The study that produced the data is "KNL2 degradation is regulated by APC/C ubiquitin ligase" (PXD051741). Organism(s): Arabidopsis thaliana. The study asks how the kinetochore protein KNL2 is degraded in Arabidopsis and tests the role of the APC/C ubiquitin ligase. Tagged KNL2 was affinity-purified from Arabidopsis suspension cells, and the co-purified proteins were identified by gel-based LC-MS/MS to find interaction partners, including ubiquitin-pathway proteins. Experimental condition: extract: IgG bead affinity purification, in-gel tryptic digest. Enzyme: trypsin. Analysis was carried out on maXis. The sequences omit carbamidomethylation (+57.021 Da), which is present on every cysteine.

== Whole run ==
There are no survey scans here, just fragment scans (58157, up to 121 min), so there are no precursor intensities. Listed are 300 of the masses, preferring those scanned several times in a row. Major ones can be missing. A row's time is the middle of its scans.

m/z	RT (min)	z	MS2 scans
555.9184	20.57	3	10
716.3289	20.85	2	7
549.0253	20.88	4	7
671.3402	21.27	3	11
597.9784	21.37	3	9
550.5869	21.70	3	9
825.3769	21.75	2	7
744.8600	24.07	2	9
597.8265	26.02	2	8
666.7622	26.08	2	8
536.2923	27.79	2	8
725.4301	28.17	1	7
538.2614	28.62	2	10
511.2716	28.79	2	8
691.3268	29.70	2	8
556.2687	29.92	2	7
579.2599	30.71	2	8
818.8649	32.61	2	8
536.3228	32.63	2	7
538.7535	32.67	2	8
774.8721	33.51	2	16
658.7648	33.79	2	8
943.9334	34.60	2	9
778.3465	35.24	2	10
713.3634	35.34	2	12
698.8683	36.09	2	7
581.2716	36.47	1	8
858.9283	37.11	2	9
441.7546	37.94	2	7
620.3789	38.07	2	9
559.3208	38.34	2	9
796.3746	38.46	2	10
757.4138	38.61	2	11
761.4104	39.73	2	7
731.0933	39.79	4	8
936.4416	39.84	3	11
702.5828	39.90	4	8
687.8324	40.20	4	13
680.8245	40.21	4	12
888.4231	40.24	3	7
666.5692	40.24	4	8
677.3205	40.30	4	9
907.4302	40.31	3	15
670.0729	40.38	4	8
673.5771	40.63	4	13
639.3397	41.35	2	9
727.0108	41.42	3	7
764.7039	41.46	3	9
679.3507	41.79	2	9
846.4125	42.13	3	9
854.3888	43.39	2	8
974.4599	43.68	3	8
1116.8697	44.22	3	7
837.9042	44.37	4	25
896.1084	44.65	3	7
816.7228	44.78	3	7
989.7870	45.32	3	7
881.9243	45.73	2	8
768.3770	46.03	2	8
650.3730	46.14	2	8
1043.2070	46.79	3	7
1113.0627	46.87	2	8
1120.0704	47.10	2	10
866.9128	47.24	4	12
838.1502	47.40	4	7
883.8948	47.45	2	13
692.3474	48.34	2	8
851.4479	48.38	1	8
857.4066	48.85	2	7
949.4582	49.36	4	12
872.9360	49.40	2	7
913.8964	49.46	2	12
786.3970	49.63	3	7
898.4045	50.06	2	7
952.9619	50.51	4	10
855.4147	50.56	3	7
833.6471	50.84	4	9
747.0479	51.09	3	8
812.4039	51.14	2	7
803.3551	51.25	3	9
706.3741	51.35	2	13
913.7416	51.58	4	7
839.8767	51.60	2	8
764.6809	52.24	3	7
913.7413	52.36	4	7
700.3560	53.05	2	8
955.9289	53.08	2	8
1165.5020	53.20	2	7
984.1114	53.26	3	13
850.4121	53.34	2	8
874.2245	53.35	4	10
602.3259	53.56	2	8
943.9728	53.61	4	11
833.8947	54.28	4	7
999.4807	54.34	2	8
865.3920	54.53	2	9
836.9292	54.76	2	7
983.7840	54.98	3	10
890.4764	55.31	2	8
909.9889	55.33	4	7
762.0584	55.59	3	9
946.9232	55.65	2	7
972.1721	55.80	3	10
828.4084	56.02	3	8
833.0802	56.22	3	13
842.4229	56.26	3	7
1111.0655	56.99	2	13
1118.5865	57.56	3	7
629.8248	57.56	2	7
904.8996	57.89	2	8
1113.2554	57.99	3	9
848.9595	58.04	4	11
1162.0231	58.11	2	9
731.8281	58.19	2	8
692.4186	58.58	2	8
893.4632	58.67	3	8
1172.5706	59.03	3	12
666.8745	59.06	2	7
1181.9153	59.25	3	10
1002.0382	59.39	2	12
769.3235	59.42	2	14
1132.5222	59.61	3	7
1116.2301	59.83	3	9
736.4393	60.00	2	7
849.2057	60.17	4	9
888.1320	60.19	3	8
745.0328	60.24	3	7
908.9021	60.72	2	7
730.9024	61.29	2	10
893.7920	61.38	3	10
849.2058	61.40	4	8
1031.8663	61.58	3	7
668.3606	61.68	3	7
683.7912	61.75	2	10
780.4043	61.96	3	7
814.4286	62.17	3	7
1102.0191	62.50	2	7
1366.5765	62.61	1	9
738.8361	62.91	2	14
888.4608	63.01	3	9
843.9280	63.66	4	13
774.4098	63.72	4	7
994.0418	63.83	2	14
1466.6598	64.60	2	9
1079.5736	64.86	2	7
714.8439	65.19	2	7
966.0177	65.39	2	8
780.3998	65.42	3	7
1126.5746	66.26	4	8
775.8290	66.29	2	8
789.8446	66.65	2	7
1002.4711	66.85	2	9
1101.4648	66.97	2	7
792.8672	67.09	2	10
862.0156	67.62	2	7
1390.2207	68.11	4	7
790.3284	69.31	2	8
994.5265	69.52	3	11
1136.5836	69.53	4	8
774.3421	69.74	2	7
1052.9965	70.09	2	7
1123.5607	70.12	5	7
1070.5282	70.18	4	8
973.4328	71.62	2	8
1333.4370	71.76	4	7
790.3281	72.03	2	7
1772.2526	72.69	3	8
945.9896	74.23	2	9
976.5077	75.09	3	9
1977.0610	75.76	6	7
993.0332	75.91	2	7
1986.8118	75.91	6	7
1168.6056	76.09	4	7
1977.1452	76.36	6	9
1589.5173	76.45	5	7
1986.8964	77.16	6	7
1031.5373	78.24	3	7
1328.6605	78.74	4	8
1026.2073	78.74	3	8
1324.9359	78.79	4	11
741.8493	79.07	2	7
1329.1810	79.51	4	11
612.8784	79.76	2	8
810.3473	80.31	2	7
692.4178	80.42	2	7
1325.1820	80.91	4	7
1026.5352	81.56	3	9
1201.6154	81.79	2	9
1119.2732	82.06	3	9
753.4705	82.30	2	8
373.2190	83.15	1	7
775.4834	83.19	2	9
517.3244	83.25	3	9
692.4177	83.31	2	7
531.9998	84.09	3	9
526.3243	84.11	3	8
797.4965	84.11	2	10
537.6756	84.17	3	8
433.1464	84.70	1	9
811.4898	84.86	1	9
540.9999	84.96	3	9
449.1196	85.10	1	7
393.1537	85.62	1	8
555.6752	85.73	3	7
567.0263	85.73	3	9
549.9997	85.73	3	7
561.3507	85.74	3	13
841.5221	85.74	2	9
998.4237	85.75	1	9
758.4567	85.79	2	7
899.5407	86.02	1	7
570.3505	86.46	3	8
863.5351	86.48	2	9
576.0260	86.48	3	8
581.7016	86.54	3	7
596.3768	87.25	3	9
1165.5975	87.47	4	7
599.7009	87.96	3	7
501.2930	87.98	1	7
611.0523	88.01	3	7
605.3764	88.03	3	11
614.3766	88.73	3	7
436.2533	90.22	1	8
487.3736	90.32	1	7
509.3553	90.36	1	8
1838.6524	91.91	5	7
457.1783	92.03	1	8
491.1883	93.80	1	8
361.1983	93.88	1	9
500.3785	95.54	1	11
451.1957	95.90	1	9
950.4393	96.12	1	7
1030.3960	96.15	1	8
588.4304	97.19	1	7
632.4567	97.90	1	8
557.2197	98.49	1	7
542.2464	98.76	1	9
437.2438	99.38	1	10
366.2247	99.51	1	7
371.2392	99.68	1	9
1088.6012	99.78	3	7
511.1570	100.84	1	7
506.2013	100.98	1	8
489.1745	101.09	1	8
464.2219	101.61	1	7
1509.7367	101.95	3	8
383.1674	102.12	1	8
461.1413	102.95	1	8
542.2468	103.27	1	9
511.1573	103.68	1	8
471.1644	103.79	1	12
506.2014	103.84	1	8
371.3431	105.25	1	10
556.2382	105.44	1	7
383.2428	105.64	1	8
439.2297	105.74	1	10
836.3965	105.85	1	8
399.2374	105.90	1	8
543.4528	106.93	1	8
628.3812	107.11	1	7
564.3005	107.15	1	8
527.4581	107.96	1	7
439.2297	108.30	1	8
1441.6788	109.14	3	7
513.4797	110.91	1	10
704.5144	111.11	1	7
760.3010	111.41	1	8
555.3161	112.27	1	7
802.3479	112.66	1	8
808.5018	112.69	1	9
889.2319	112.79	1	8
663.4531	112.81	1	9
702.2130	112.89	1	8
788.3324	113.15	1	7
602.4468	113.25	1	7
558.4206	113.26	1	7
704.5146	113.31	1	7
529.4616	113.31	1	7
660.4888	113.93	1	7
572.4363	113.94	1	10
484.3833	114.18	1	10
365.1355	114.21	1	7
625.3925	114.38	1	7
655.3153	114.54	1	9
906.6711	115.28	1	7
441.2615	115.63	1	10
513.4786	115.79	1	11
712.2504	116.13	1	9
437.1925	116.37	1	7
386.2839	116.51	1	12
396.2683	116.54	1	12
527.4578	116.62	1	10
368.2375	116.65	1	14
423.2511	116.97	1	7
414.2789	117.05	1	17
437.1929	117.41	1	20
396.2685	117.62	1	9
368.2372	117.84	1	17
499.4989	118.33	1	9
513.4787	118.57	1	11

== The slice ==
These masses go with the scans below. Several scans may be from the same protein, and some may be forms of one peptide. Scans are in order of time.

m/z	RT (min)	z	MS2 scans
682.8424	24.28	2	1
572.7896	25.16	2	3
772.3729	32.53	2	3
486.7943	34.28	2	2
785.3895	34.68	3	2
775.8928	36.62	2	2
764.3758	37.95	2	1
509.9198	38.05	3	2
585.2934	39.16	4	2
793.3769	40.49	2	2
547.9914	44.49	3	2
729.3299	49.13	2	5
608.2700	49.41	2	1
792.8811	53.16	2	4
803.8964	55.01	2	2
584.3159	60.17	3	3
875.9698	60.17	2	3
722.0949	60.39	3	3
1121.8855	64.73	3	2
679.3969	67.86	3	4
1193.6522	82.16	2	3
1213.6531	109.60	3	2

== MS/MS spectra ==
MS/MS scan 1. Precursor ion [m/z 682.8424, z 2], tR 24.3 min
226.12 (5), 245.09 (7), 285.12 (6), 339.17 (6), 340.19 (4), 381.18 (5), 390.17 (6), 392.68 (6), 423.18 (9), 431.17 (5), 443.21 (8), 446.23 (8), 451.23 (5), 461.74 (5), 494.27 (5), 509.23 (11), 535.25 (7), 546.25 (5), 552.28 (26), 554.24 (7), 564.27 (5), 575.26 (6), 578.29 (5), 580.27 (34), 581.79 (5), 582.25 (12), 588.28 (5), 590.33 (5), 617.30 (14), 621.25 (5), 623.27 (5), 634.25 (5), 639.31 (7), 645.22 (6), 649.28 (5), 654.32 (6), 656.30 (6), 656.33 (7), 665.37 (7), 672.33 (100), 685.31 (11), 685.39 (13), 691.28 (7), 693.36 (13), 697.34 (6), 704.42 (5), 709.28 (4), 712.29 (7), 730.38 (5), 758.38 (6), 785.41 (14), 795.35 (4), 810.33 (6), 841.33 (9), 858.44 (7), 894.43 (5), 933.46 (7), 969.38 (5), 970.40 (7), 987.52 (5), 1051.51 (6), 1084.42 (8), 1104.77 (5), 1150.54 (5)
Annotated peaks:
446.23 → y4
672.33 → y6
785.41 → y7
461.74 → y8²⁺
1051.51 → y9
443.21 → b4
580.27 → b5
693.36 → b6
552.28 → b10²⁺
654.32 → y6-H2O
451.23 → b8-H2O²⁺
665.37 → a6
509.23 → internal LEEH
Candidates, best first:
#1 ALEEHIPESPSR [99%]
Source protein: Elongator complex protein 1 (ELP1, Q9FNA4)

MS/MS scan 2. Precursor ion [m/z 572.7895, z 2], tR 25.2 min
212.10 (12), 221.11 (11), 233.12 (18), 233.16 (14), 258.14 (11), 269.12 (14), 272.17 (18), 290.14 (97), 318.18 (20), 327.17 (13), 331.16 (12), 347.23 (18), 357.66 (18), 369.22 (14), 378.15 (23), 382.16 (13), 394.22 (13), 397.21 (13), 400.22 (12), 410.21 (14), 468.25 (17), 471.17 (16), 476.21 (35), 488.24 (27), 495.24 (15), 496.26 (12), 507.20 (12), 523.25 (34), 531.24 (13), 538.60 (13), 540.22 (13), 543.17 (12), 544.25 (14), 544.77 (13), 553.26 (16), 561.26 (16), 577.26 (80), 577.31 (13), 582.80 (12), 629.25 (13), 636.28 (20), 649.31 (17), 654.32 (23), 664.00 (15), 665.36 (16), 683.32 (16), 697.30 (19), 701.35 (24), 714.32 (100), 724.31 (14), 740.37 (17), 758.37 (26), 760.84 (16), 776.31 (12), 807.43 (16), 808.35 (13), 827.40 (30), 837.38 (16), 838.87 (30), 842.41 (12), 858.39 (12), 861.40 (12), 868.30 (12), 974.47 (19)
Annotated peaks:
290.14 → y2
476.21 → y4
577.26 → y5
714.32 → y6
357.66 → y6²⁺
827.40 → y7
974.47 → y8
523.25 → y9²⁺
318.18 → b3
697.30 → y6-NH3
Candidates, best first:
#1 VAFLHTADDR [99%]
Source protein: Elongator complex protein 1 (ELP1, Q9FNA4)

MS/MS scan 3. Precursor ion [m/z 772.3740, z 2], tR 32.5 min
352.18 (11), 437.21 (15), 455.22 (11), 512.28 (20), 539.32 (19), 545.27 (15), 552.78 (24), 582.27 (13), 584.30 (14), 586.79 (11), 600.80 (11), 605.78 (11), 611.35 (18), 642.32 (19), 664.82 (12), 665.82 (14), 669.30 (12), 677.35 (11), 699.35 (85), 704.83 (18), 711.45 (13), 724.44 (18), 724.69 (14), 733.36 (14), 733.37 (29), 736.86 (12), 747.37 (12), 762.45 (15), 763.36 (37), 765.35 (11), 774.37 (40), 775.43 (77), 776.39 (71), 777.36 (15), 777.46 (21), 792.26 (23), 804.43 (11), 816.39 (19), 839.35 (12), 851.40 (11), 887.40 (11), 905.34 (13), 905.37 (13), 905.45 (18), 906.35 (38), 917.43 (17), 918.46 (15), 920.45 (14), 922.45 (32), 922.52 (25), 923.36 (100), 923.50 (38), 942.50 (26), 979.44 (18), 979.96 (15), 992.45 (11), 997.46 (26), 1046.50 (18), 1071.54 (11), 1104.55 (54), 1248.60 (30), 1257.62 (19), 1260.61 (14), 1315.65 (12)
Annotated peaks:
512.28 → y4
611.35 → y5
724.44 → y6
942.50 → y8
1071.54 → y9
600.80 → y10²⁺
1257.62 → y11
664.82 → y12²⁺
736.86 → y14²⁺
777.46 → y7-H2O
699.35 → y13-H2O²⁺
763.36 → parent-H2O²⁺
Candidates, best first:
#1 AGSAGEEM(ox)ALVDHLK [99%]
Source protein: Elongator complex protein 1 (ELP1, Q9FNA4)

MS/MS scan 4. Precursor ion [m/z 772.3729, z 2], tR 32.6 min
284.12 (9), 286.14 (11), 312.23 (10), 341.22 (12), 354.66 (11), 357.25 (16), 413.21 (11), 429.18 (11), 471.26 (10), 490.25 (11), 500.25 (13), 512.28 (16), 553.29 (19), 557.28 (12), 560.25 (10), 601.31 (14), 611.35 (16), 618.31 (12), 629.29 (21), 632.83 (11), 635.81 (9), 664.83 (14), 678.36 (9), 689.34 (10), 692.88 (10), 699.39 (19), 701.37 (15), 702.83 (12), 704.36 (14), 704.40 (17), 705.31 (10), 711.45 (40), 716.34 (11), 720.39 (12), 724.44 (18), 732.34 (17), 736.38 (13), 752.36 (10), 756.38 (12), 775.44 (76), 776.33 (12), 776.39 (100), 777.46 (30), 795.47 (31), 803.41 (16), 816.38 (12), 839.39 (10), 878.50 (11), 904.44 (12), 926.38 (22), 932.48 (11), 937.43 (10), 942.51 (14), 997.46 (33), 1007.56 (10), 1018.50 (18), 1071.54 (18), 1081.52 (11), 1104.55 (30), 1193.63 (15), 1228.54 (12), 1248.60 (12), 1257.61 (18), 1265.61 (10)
Same precursor as scan 3 and at about the same time. The peaks in common include scan 3's y4, y5, y6, y8, y9, y11 and y12²⁺.
Annotated peaks:
512.28 → y4
611.35 → y5
724.44 → y6
795.47 → y7
942.51 → y8
1071.54 → y9
1257.61 → y11
664.83 → y12²⁺
777.46 → y7-H2O
878.50 → y8-CH4SO
632.83 → y12-CH4SO²⁺
Candidates, best first:
#1 AGSAGEEM(ox)ALVDHLK [99%]
Source protein: Elongator complex protein 1 (ELP1, Q9FNA4)

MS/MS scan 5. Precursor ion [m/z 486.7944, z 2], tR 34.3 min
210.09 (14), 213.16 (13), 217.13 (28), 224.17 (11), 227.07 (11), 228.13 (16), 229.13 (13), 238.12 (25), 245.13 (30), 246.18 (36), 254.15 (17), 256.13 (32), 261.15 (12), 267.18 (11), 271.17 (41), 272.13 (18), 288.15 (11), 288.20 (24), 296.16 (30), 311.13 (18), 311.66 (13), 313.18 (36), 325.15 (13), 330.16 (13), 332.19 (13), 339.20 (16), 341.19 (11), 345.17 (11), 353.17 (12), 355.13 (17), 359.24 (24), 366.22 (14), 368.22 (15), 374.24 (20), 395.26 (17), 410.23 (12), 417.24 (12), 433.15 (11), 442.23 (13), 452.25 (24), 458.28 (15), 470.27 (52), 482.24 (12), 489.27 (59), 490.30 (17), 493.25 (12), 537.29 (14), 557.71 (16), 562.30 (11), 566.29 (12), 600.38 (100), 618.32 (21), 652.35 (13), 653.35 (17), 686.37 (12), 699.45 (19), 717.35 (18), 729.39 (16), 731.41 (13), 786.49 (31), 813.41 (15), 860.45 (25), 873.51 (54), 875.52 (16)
Annotated peaks:
288.20 → y2
359.24 → y3
600.38 → y5
699.45 → y6
786.49 → y7
873.51 → y8
271.17 → y2-NH3
470.27 → y4-NH3
256.13 → b3-H2O
313.18 → internal LQA
Candidates, best first:
#1 VSSVLQAIR [95%]
Source protein: Elongator complex protein 1 (ELP1, Q9FNA4)

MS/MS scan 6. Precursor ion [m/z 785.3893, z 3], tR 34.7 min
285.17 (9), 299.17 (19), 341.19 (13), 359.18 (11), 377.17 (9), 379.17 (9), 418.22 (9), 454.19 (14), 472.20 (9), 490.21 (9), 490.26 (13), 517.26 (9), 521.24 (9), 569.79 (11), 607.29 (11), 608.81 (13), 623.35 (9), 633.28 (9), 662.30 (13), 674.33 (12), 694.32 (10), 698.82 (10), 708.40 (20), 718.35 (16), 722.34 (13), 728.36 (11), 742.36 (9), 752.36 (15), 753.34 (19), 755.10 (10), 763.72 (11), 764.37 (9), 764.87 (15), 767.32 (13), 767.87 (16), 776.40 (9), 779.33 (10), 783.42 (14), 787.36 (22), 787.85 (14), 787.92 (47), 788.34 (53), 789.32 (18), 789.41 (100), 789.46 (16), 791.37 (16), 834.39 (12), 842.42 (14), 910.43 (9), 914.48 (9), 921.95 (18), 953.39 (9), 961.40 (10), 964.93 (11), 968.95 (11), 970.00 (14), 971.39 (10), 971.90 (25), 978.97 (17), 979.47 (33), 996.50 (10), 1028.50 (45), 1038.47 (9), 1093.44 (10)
Annotated peaks:
779.33 → y7
764.37 → y13²⁺
842.42 → y15²⁺
978.97 → y18²⁺
1028.50 → y19²⁺
299.17 → b3
728.36 → b8
708.40 → b14²⁺
996.50 → y19-CH4SO²⁺
764.87 → y13²⁺ M+1
979.47 → y18²⁺ M+1
Candidates, best first:
#1 VAQVDASGVHKPLICGLDDM(ox)GR [90%]
Source protein: Elongator complex protein 1 (ELP1, Q9FNA4)

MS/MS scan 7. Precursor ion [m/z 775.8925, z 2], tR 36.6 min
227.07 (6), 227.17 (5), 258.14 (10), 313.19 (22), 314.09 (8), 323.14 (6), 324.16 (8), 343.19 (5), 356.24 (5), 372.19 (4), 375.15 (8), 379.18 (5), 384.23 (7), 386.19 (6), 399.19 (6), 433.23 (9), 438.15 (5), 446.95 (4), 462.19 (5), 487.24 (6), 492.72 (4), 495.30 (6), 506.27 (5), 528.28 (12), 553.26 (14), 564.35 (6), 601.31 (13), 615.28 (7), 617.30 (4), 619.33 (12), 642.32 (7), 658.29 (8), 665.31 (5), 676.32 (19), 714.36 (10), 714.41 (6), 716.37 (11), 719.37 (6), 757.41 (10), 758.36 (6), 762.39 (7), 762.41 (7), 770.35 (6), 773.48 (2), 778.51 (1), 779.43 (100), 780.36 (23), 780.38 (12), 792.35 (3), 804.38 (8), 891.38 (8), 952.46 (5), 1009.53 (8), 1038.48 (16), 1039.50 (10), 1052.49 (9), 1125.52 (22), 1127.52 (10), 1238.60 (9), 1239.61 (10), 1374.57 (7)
Annotated peaks:
676.32 → y7
804.38 → y8
1038.48 → y10
1125.52 → y11
1238.60 → y12
313.19 → b3
258.14 → y3-NH3
495.30 → b5-H2O
1239.61 → y12 M+1
Candidates, best first:
#1 ALQLSSFQNESAGAK [90%]
Source protein: Elongator complex protein 1 (ELP1, Q9FNA4)

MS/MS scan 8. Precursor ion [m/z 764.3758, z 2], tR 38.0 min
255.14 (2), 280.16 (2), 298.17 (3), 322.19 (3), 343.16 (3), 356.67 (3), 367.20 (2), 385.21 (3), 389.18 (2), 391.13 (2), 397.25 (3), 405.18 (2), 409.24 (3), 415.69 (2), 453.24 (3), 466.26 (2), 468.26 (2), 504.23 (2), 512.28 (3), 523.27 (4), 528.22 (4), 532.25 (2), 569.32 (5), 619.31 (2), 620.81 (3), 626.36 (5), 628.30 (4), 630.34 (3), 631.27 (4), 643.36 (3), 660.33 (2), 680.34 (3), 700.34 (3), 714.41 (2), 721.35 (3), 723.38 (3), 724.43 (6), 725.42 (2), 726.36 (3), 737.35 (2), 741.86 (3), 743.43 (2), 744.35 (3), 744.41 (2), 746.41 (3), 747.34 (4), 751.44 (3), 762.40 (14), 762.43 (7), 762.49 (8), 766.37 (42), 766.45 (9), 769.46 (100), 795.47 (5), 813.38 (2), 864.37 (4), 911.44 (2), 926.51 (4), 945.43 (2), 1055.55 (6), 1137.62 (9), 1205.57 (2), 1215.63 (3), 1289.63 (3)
Against scan 4, the neutral mass is about 15.99 Da lighter. Shared peaks include that scan's y4, y6 and y7. Moved by the same mass: scan 4's y8 to 926.51, y9 to 1055.55.
Annotated peaks:
397.25 → y3
512.28 → y4
724.43 → y6
795.47 → y7
926.51 → y8
1055.55 → y9
700.34 → y13²⁺
Candidates, best first:
#1 AGSAGEEMALVDHLK [90%]
Source protein: Elongator complex protein 1 (ELP1, Q9FNA4)

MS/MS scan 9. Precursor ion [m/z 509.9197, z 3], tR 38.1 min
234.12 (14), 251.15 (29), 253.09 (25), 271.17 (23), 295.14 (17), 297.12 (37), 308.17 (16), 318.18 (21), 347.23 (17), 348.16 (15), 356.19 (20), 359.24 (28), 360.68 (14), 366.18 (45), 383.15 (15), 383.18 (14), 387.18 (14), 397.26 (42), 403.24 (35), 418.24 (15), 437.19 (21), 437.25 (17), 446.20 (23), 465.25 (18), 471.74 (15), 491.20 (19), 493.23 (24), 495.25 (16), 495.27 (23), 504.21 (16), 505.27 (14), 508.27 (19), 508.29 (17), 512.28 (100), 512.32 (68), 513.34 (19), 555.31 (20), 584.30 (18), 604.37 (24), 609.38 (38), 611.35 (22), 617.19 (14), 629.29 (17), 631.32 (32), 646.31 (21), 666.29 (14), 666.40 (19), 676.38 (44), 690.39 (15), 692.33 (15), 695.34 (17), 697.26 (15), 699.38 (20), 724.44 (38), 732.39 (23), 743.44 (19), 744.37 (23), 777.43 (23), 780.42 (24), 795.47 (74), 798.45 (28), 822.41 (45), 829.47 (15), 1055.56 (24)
The same neutral mass as scan 8, in a different charge state and at about the same time. Recurring here: scan 8's y3, y4, y6, y7 and y9.
Annotated peaks:
397.26 → y3
512.28 → y4
611.35 → y5
724.44 → y6
795.47 → y7
1055.56 → y9
495.25 → y4-NH3
Candidates, best first:
#1 AGSAGEEMALVDHLK [90%]
Source protein: Elongator complex protein 1 (ELP1, Q9FNA4)

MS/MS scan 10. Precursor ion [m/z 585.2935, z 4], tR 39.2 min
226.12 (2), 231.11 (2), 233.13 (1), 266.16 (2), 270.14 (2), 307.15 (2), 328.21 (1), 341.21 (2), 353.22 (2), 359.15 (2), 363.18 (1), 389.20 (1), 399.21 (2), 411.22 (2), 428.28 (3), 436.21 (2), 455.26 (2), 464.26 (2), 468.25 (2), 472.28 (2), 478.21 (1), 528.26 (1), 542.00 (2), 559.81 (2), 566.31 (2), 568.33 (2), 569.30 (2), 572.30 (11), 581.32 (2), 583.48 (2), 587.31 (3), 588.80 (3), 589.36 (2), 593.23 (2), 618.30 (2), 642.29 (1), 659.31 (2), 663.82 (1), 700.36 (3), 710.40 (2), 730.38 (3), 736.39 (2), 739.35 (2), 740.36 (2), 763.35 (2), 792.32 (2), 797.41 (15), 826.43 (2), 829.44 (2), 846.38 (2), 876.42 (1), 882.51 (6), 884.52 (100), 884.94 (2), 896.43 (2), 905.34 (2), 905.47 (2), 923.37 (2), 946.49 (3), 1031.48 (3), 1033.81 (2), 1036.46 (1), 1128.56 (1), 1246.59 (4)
Annotated peaks:
363.18 → y3
478.21 → y4
593.23 → y5
763.35 → y7
923.37 → y8
1036.46 → y9
1246.59 → y11
946.49 → b10-H2O
Candidates, best first:
#1 VAQVDASGVHKPLICGLDDMGR [90%]
Source protein: Elongator complex protein 1 (ELP1, Q9FNA4)

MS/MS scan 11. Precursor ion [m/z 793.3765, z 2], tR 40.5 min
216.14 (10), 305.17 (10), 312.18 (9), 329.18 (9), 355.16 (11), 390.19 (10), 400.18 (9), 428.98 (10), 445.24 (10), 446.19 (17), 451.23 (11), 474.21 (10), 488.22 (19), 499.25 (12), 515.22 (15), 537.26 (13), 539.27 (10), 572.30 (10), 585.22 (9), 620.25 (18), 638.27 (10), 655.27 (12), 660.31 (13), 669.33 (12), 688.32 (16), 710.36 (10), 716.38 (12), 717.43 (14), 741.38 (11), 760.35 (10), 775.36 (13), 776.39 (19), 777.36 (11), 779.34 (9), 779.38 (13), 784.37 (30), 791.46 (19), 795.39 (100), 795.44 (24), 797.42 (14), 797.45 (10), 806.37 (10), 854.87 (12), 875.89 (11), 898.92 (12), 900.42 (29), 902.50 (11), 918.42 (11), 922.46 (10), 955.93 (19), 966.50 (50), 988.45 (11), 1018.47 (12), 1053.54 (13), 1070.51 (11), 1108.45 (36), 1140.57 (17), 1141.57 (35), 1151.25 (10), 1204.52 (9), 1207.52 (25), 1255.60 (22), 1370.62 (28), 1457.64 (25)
Annotated peaks:
451.23 → y3
669.33 → y5
966.50 → y8
1053.54 → y9
1140.57 → y10
1255.60 → y11
1370.62 → y12
1457.64 → y13
446.19 → b4
620.25 → b6
988.45 → b10
515.22 → b5-H2O
784.37 → parent-H2O²⁺
Candidates, best first:
#1 KSDDSSPSIAFFER [99%]
Source protein: Elongator complex protein 1 (ELP1, Q9FNA4)

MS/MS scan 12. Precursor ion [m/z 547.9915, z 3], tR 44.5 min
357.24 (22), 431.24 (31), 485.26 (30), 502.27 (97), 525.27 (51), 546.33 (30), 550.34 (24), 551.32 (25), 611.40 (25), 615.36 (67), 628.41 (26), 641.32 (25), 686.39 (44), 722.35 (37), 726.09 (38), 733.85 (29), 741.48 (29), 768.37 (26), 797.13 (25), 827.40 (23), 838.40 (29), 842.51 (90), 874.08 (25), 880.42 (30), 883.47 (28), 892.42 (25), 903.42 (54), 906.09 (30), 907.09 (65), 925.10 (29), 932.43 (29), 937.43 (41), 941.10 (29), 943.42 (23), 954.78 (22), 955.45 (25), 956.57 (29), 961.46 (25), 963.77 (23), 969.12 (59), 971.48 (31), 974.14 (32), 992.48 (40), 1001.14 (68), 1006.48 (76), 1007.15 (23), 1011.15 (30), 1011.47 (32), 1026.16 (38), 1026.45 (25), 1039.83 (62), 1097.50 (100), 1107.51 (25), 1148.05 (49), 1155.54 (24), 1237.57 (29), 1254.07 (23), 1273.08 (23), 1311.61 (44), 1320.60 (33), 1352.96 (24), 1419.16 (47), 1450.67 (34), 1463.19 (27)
Annotated peaks:
431.24 → y3
502.27 → y4
615.36 → y5
686.39 → y6
628.41 → b6
741.48 → b7
956.57 → b9
883.47 → y8-H2O
Candidates, best first:
#1 KLVLSSITNALAQQR [90%]
Source protein: Elongator complex protein 1 (ELP1, Q9FNA4)

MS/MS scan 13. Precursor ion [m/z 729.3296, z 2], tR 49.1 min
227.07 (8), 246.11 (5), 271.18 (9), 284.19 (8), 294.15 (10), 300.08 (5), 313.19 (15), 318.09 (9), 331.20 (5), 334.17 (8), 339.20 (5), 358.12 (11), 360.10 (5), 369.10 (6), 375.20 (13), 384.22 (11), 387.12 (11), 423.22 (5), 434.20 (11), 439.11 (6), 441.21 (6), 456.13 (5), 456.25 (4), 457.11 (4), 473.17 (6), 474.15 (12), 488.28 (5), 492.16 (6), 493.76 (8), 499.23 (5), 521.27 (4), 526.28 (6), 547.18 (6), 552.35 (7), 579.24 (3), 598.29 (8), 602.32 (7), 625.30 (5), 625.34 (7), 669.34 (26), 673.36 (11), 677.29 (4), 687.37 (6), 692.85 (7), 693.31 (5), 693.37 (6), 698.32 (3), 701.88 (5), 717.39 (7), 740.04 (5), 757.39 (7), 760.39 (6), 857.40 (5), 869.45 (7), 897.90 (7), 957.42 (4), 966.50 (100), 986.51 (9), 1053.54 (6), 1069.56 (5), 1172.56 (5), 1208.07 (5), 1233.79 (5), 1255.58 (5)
Compared with scan 11, this peptide measures about 128.09 Da lighter. Shared peaks include scan 11's y5, y8, y9 and y11. Shifted by that mass: scan 11's b4 to 318.09 (b3 here), b6 to 492.16 (b5 here).
Annotated peaks:
598.29 → y4
669.34 → y5
869.45 → y7
966.50 → y8
1053.54 → y9
1255.58 → y11
318.09 → b3
492.16 → b5
434.20 → y3-NH3
677.29 → y12-NH3²⁺
300.08 → b3-H2O
387.12 → b4-H2O
474.15 → b5-H2O
Candidates, best first:
#1 SDDSSPSIAFFER [99%]
Source protein: Elongator complex protein 1 (ELP1, Q9FNA4)

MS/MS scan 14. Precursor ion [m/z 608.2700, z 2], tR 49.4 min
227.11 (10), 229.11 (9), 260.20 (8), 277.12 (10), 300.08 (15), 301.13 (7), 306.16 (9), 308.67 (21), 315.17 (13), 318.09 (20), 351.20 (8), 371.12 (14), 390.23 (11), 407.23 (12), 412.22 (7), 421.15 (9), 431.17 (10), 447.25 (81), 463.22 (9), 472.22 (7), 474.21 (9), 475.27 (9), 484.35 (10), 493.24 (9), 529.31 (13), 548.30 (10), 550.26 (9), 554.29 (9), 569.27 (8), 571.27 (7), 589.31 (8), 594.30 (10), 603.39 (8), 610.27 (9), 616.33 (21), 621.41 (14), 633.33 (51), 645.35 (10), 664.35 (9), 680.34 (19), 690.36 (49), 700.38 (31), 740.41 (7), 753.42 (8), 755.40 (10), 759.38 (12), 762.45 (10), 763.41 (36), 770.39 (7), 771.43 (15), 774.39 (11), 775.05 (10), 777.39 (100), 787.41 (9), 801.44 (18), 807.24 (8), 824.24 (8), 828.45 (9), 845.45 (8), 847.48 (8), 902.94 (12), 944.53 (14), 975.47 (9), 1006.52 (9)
Annotated peaks:
260.20 → y2
407.23 → y3
680.34 → y5
318.09 → b3
529.31 → y4-CH4SO
763.41 → y6-CH4SO
300.08 → b3-H2O
371.12 → b4-H2O
Candidates, best first:
#1 DSDAFSWM(ox)LK [90%]
Source protein: Elongator complex protein 1 (ELP1, Q9FNA4)

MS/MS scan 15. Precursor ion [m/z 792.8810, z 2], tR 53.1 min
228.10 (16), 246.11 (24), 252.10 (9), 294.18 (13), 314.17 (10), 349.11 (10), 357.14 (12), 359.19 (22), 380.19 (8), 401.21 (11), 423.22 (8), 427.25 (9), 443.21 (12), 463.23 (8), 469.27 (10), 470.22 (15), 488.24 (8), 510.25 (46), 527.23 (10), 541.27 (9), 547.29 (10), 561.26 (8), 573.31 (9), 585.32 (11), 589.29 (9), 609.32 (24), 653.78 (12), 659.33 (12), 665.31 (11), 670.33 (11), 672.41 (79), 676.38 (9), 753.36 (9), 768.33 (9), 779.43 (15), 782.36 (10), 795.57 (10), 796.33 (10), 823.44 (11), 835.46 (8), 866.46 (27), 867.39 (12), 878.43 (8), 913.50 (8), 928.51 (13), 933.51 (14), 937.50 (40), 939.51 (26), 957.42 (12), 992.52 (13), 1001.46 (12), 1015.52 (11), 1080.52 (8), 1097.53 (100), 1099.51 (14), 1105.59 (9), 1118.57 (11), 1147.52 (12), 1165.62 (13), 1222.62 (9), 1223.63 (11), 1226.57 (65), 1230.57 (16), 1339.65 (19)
Annotated peaks:
294.18 → y2
423.22 → y3
510.25 → y4
609.32 → y5
779.43 → y7
866.46 → y8
937.50 → y9
1097.53 → y10
1226.57 → y11
1339.65 → y12
670.33 → y12²⁺
246.11 → b3
359.19 → b4
488.24 → b5
1080.52 → y10-NH3
228.10 → b3-H2O
470.22 → b5-H2O
Candidates, best first:
#1 SSALECASGLVSEFK [99%]
Source protein: Elongator complex protein 1 (ELP1, Q9FNA4)

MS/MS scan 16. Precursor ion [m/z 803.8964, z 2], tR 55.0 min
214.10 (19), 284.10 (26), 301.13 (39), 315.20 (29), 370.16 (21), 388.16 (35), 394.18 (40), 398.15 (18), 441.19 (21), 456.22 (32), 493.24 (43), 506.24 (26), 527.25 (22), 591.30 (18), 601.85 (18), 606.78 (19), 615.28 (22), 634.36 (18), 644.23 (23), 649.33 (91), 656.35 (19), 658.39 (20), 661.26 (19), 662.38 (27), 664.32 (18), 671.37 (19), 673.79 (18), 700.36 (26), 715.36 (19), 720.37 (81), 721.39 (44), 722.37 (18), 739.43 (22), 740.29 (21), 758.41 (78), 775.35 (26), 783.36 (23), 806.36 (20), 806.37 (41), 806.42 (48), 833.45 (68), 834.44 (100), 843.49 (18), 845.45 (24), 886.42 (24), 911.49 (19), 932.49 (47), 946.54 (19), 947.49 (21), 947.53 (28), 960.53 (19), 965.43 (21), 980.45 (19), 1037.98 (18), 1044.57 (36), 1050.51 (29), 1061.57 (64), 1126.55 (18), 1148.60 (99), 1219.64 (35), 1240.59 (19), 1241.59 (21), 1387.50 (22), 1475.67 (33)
Annotated peaks:
394.18 → y3
493.24 → y4
649.33 → y6
720.37 → y7
833.45 → y8
946.54 → y9
1061.57 → y10
1148.60 → y11
1219.64 → y12
301.13 → b2
388.16 → b3
661.26 → b6
284.10 → b2-NH3
441.19 → b4-H2O
644.23 → b6-NH3
Candidates, best first:
#1 WNSASDLLAGVVSCK [99%]
Source protein: Elongator complex protein 1 (ELP1, Q9FNA4)

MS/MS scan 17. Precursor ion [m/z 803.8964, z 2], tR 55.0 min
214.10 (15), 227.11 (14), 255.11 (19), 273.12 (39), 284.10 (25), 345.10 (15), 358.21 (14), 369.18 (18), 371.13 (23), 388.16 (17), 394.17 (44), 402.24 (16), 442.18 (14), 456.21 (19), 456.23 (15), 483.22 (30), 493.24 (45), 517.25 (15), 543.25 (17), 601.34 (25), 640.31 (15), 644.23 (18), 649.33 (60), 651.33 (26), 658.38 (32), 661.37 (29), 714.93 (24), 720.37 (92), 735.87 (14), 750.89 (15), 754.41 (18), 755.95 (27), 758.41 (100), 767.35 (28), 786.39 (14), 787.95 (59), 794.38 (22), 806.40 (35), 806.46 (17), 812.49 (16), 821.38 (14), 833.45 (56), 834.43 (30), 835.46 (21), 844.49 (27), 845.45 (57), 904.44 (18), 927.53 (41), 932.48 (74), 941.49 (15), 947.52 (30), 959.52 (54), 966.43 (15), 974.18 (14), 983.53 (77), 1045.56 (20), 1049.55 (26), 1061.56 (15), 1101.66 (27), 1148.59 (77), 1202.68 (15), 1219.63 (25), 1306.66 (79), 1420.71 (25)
Same precursor as scan 16 and at about the same time. Shared peaks include that scan's y3, y4, y6, y7, y8, y10, y11 and y12.
Annotated peaks:
394.17 → y3
493.24 → y4
649.33 → y6
720.37 → y7
833.45 → y8
1061.56 → y10
1148.59 → y11
1219.63 → y12
1306.66 → y13
1420.71 → y14
388.16 → b3
284.10 → b2-NH3
371.13 → b3-NH3
644.23 → b6-NH3
255.11 → internal NSA-H2O
273.12 → internal NSA
Candidates, best first:
#1 WNSASDLLAGVVSCK [99%]
Source protein: Elongator complex protein 1 (ELP1, Q9FNA4)

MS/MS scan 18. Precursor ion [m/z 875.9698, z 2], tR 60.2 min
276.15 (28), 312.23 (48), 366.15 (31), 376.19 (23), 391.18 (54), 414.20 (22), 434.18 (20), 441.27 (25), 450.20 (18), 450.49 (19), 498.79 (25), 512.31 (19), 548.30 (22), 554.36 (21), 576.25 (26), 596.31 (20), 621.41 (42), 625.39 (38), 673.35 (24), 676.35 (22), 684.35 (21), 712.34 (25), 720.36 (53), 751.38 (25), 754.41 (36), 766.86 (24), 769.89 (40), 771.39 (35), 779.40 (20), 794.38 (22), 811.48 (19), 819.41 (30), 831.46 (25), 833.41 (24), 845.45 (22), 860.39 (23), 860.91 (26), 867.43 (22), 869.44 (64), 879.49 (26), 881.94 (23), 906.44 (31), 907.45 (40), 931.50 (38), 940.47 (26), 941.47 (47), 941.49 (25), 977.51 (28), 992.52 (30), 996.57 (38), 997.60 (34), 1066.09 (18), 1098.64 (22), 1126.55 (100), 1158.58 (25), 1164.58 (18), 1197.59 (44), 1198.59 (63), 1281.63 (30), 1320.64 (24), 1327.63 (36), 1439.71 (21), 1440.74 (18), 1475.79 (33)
Annotated peaks:
276.15 → y2
391.18 → y3
754.41 → y6
869.44 → y7
940.47 → y8
1126.55 → y9
1197.59 → y10
1439.71 → y12
720.36 → y12²⁺
769.89 → y13²⁺
312.23 → b3
554.36 → b5
625.39 → b6
811.48 → b7
1475.79 → b13
441.27 → internal VVLE
1198.59 → y10 M+1
Candidates, best first:
#1 LVVLEAWADHLIDEK [99%]
Source protein: Elongator complex protein 1 (ELP1, Q9FNA4)

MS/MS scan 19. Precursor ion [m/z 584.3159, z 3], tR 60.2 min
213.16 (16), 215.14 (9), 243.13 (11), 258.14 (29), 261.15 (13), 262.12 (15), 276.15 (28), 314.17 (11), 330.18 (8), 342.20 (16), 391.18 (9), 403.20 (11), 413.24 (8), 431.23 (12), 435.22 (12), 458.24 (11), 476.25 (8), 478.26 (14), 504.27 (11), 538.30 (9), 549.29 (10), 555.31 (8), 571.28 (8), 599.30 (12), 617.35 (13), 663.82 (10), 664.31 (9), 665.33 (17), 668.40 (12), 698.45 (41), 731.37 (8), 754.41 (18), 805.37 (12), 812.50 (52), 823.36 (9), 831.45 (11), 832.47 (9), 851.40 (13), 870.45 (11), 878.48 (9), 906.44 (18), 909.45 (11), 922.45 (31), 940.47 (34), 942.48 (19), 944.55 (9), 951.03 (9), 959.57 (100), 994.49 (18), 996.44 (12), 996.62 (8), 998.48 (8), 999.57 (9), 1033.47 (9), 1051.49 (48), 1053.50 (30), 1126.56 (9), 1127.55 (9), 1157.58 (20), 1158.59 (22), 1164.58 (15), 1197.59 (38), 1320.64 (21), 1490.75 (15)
The same neutral mass as scan 18, in a different charge state and at about the same time. The peaks in common include scan 18's y2, y3, y6, y8, y9 and y10.
Annotated peaks:
276.15 → y2
391.18 → y3
504.27 → y4
617.35 → y5
754.41 → y6
435.22 → y7²⁺
940.47 → y8
1126.56 → y9
1197.59 → y10
599.30 → y10²⁺
663.82 → y11²⁺
213.16 → b2
258.14 → y2-H2O
922.45 → y8-H2O
314.17 → internal LEA
342.20 → internal VLE
Candidates, best first:
#1 LVVLEAWADHLIDEK [99%]
Source protein: Elongator complex protein 1 (ELP1, Q9FNA4)

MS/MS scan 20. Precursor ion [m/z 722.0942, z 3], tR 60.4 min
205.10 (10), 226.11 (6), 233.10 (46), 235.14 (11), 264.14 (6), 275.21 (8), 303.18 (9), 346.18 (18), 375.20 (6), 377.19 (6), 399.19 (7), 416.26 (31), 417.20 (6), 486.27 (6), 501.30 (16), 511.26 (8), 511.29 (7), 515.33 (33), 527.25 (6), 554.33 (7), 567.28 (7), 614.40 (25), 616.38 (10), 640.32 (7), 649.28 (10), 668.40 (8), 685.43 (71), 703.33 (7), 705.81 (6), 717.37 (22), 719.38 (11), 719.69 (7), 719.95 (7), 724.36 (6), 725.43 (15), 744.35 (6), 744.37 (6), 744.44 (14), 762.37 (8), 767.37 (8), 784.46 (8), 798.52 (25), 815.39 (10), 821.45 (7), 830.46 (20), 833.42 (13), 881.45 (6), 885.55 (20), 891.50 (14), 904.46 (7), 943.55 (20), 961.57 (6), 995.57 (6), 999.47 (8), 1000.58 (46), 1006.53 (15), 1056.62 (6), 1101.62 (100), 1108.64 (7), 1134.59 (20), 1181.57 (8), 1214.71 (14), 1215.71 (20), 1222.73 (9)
Annotated peaks:
275.21 → y2
501.30 → y4
717.37 → y6
830.46 → y7
943.55 → y8
1056.62 → y9
961.57 → y17²⁺
995.57 → b9
1108.64 → b10
226.11 → b2-NH3
1000.58 → b18-H2O²⁺
Candidates, best first:
#1 KNPQLFPLGLLLITDPEKK [90%]
Source protein: Elongator complex protein 1 (ELP1, Q9FNA4)

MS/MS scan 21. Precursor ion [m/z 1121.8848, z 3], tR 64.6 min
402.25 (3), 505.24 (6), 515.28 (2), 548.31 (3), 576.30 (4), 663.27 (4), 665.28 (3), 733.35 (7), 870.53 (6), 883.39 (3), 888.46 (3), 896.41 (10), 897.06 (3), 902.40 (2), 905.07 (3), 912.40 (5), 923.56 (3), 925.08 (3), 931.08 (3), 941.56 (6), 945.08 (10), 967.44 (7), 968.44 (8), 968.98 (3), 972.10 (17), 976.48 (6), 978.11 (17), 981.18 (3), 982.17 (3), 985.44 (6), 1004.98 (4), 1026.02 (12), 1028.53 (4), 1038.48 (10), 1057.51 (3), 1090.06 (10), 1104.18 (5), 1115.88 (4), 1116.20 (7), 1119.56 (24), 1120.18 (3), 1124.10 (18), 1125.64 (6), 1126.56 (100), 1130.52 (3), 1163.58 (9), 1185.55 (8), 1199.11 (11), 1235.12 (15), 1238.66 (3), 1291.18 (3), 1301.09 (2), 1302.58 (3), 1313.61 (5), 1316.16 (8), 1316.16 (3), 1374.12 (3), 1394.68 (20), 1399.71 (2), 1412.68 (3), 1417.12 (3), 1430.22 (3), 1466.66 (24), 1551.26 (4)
Annotated peaks:
505.24 → y4
733.35 → y6
896.41 → y7
967.44 → y8
1038.48 → y9
1185.55 → y10
1313.61 → y11
1412.68 → y12
1394.68 → y24²⁺
576.30 → b5
1028.53 → b9
976.48 → b17²⁺
1026.02 → b18²⁺
1090.06 → b19²⁺
1163.58 → b20²⁺
1199.11 → b21²⁺
1316.16 → b23²⁺
1430.22 → b25²⁺
548.31 → a5
1115.88 → parent-H2O³⁺
1116.20 → parent-NH3³⁺
Candidates, best first:
#1 LFSEVPQNIQLHSTEEVVQFAAYDIDQSR [90%]
Source protein: Elongator complex protein 1 (ELP1, Q9FNA4)

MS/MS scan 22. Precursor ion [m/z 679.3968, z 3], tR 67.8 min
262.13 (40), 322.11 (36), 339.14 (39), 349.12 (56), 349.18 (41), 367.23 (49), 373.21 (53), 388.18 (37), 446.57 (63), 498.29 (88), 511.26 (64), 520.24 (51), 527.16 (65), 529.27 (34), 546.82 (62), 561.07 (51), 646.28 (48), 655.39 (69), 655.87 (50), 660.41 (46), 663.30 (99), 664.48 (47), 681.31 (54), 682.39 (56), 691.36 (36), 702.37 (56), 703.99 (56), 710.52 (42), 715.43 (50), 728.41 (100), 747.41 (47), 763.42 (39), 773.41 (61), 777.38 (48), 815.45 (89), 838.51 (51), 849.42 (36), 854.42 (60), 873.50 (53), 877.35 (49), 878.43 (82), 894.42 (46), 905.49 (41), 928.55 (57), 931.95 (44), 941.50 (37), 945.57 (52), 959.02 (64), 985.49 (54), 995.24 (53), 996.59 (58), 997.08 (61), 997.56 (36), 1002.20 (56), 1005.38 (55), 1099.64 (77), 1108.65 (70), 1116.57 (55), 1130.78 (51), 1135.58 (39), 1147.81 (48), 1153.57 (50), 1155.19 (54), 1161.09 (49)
Against scan 20, this peptide measures about 128.09 Da lighter. The peaks in common include that scan's b10. Moved by the same mass: that scan's y4 to 373.21 (y3 here), y7 to 702.37 (y6 here), y8 to 815.45 (y7 here).
Annotated peaks:
373.21 → y3
702.37 → y6
815.45 → y7
728.41 → b6
498.29 → b9²⁺
1108.65 → b10
Candidates, best first:
#1 KNPQLFPLGLLLITDPEK [90%]
Source protein: Elongator complex protein 1 (ELP1, Q9FNA4)

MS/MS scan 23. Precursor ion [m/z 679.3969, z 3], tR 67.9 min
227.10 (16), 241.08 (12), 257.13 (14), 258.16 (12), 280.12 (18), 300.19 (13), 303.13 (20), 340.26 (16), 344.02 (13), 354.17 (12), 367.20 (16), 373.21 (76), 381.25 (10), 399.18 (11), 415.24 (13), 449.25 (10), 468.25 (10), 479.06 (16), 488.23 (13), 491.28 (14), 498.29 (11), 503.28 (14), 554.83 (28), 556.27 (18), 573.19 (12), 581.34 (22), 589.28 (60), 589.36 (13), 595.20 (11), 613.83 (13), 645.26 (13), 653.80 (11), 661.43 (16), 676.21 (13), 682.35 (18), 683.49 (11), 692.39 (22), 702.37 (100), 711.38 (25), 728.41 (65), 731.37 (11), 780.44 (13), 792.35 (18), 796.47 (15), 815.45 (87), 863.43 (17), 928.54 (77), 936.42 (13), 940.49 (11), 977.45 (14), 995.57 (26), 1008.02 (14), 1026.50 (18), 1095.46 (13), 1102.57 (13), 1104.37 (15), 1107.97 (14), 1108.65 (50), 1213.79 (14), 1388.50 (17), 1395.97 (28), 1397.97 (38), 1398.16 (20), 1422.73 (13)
Same precursor as scan 22 and at about the same time. The peaks in common include scan 22's b6, b9²⁺, b10, y3, y6 and y7.
Annotated peaks:
373.21 → y3
488.23 → y4
589.28 → y5
702.37 → y6
815.45 → y7
928.54 → y8
581.34 → b5
728.41 → b6
995.57 → b9
498.29 → b9²⁺
1108.65 → b10
554.83 → b10²⁺
711.38 → b6-NH3
227.10 → internal PE
340.26 → internal LLL
381.25 → internal PLGL
415.24 → internal FPLG
Candidates, best first:
#1 KNPQLFPLGLLLITDPEK [99%]
Source protein: Elongator complex protein 1 (ELP1, Q9FNA4)

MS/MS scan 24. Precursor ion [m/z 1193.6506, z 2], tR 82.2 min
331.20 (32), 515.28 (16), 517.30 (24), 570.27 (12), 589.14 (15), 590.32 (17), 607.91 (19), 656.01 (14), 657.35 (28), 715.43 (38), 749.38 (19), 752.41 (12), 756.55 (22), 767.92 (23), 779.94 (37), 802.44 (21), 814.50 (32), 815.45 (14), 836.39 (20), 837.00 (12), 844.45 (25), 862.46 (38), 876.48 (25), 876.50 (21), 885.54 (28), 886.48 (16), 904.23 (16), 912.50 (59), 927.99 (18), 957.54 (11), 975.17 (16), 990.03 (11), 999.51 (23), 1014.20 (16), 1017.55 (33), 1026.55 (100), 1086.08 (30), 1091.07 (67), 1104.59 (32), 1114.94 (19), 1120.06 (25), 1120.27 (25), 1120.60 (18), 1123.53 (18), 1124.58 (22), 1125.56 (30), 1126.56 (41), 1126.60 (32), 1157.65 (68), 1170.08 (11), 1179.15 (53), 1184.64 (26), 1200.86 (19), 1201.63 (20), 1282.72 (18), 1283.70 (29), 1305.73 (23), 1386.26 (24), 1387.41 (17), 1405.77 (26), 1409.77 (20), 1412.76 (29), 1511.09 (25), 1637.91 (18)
Annotated peaks:
331.20 → y3
815.45 → y7
886.48 → y8
1282.72 → y12
1637.91 → y15
749.38 → b7
862.46 → b8
1104.59 → b10
844.45 → b8-H2O
957.54 → b9-H2O
1184.64 → parent-H2O²⁺
Candidates, best first:
#1 ASITFQTLLESPVLALAWNPSK [90%]
Source protein: Elongator complex protein 1 (ELP1, Q9FNA4)

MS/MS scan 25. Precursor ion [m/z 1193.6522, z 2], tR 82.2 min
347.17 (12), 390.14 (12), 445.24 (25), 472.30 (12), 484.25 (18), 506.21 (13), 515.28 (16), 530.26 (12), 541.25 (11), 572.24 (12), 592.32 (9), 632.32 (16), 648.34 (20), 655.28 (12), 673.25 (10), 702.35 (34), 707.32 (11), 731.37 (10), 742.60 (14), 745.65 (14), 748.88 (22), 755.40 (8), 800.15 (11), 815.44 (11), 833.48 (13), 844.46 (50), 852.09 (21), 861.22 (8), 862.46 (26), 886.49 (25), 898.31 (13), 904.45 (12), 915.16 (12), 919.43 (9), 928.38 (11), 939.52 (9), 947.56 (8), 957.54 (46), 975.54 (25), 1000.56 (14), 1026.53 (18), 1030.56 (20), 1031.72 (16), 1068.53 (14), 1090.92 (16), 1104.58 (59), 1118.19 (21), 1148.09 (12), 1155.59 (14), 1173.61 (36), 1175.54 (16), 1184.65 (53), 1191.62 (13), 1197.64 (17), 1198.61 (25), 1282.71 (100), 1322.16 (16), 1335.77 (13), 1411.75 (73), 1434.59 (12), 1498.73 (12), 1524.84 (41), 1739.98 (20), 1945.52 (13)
The same precursor as scan 24 and at about the same time. The peaks in common include scan 24's b8, b10, y7, y8 and y12.
Annotated peaks:
445.24 → y4
702.35 → y6
815.44 → y7
886.49 → y8
1282.71 → y12
1411.75 → y13
1524.84 → y14
648.34 → b6
862.46 → b8
975.54 → b9
1104.58 → b10
1191.62 → b11
731.37 → b7-H2O
844.46 → b8-H2O
957.54 → b9-H2O
1173.61 → b11-H2O
947.56 → a9
1184.65 → parent-H2O²⁺
Candidates, best first:
#1 ASITFQTLLESPVLALAWNPSK [90%]
Source protein: Elongator complex protein 1 (ELP1, Q9FNA4)

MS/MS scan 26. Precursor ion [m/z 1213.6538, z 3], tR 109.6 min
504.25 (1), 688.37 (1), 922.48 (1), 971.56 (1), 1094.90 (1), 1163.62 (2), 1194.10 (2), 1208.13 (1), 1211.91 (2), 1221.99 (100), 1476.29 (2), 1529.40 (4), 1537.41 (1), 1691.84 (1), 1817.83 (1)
Annotated peaks:
504.25 → y4
688.37 → y6
971.56 → y9
1476.29 → b27²⁺
Candidates, best first:
#1 HLLWLLDSEAVFEAALGLYDLNLAAIVALNSQR [60%]
Source protein: Elongator complex protein 1 (ELP1, Q9FNA4), if the peptide is right

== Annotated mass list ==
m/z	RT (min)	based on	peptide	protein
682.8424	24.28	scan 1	ALEEHIPESPSR	ELP1
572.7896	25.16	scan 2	VAFLHTADDR	ELP1
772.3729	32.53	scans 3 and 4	AGSAGEEM(ox)ALVDHLK	ELP1
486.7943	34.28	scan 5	VSSVLQAIR	ELP1
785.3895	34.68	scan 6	VAQVDASGVHKPLICGLDDM(ox)GR	ELP1
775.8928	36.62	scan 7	ALQLSSFQNESAGAK	ELP1
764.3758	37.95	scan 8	AGSAGEEMALVDHLK	ELP1
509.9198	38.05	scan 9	AGSAGEEMALVDHLK	ELP1
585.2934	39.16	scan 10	VAQVDASGVHKPLICGLDDMGR	ELP1
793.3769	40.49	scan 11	KSDDSSPSIAFFER	ELP1
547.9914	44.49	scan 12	KLVLSSITNALAQQR	ELP1
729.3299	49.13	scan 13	SDDSSPSIAFFER	ELP1
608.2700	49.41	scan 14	DSDAFSWM(ox)LK	ELP1
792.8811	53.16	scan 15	SSALECASGLVSEFK	ELP1
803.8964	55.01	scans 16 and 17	WNSASDLLAGVVSCK	ELP1
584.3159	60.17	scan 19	LVVLEAWADHLIDEK	ELP1
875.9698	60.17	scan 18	LVVLEAWADHLIDEK	ELP1
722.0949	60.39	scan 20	KNPQLFPLGLLLITDPEKK	ELP1
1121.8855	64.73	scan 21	LFSEVPQNIQLHSTEEVVQFAAYDIDQSR	ELP1
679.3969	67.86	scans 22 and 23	KNPQLFPLGLLLITDPEK	ELP1
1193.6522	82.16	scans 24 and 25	ASITFQTLLESPVLALAWNPSK	ELP1
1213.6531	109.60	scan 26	HLLWLLDSEAVFEAALGLYDLNLAAIVALNSQR (uncertain)	ELP1, if the peptide is right

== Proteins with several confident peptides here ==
- Scans 1, 2, 3, 4, 5, 6, 7, 8, 9, 10, 11, 12, 13, 14, 15, 16, 17, 18, 19, 20, 21, 22, 23, 24 and 25: 17 peptides of Elongator complex protein 1 (ELP1, Q9FNA4). These scans cover residues 6-34, 46-60, 244-257, 282-296, 514-535, 578-599, 708-722, 806-814, 816-827, 966-999, 1094-1103, 1109-1123, 1213-1227 and 1305-1314 of its 1319 residues. Scan 26 may belong here too.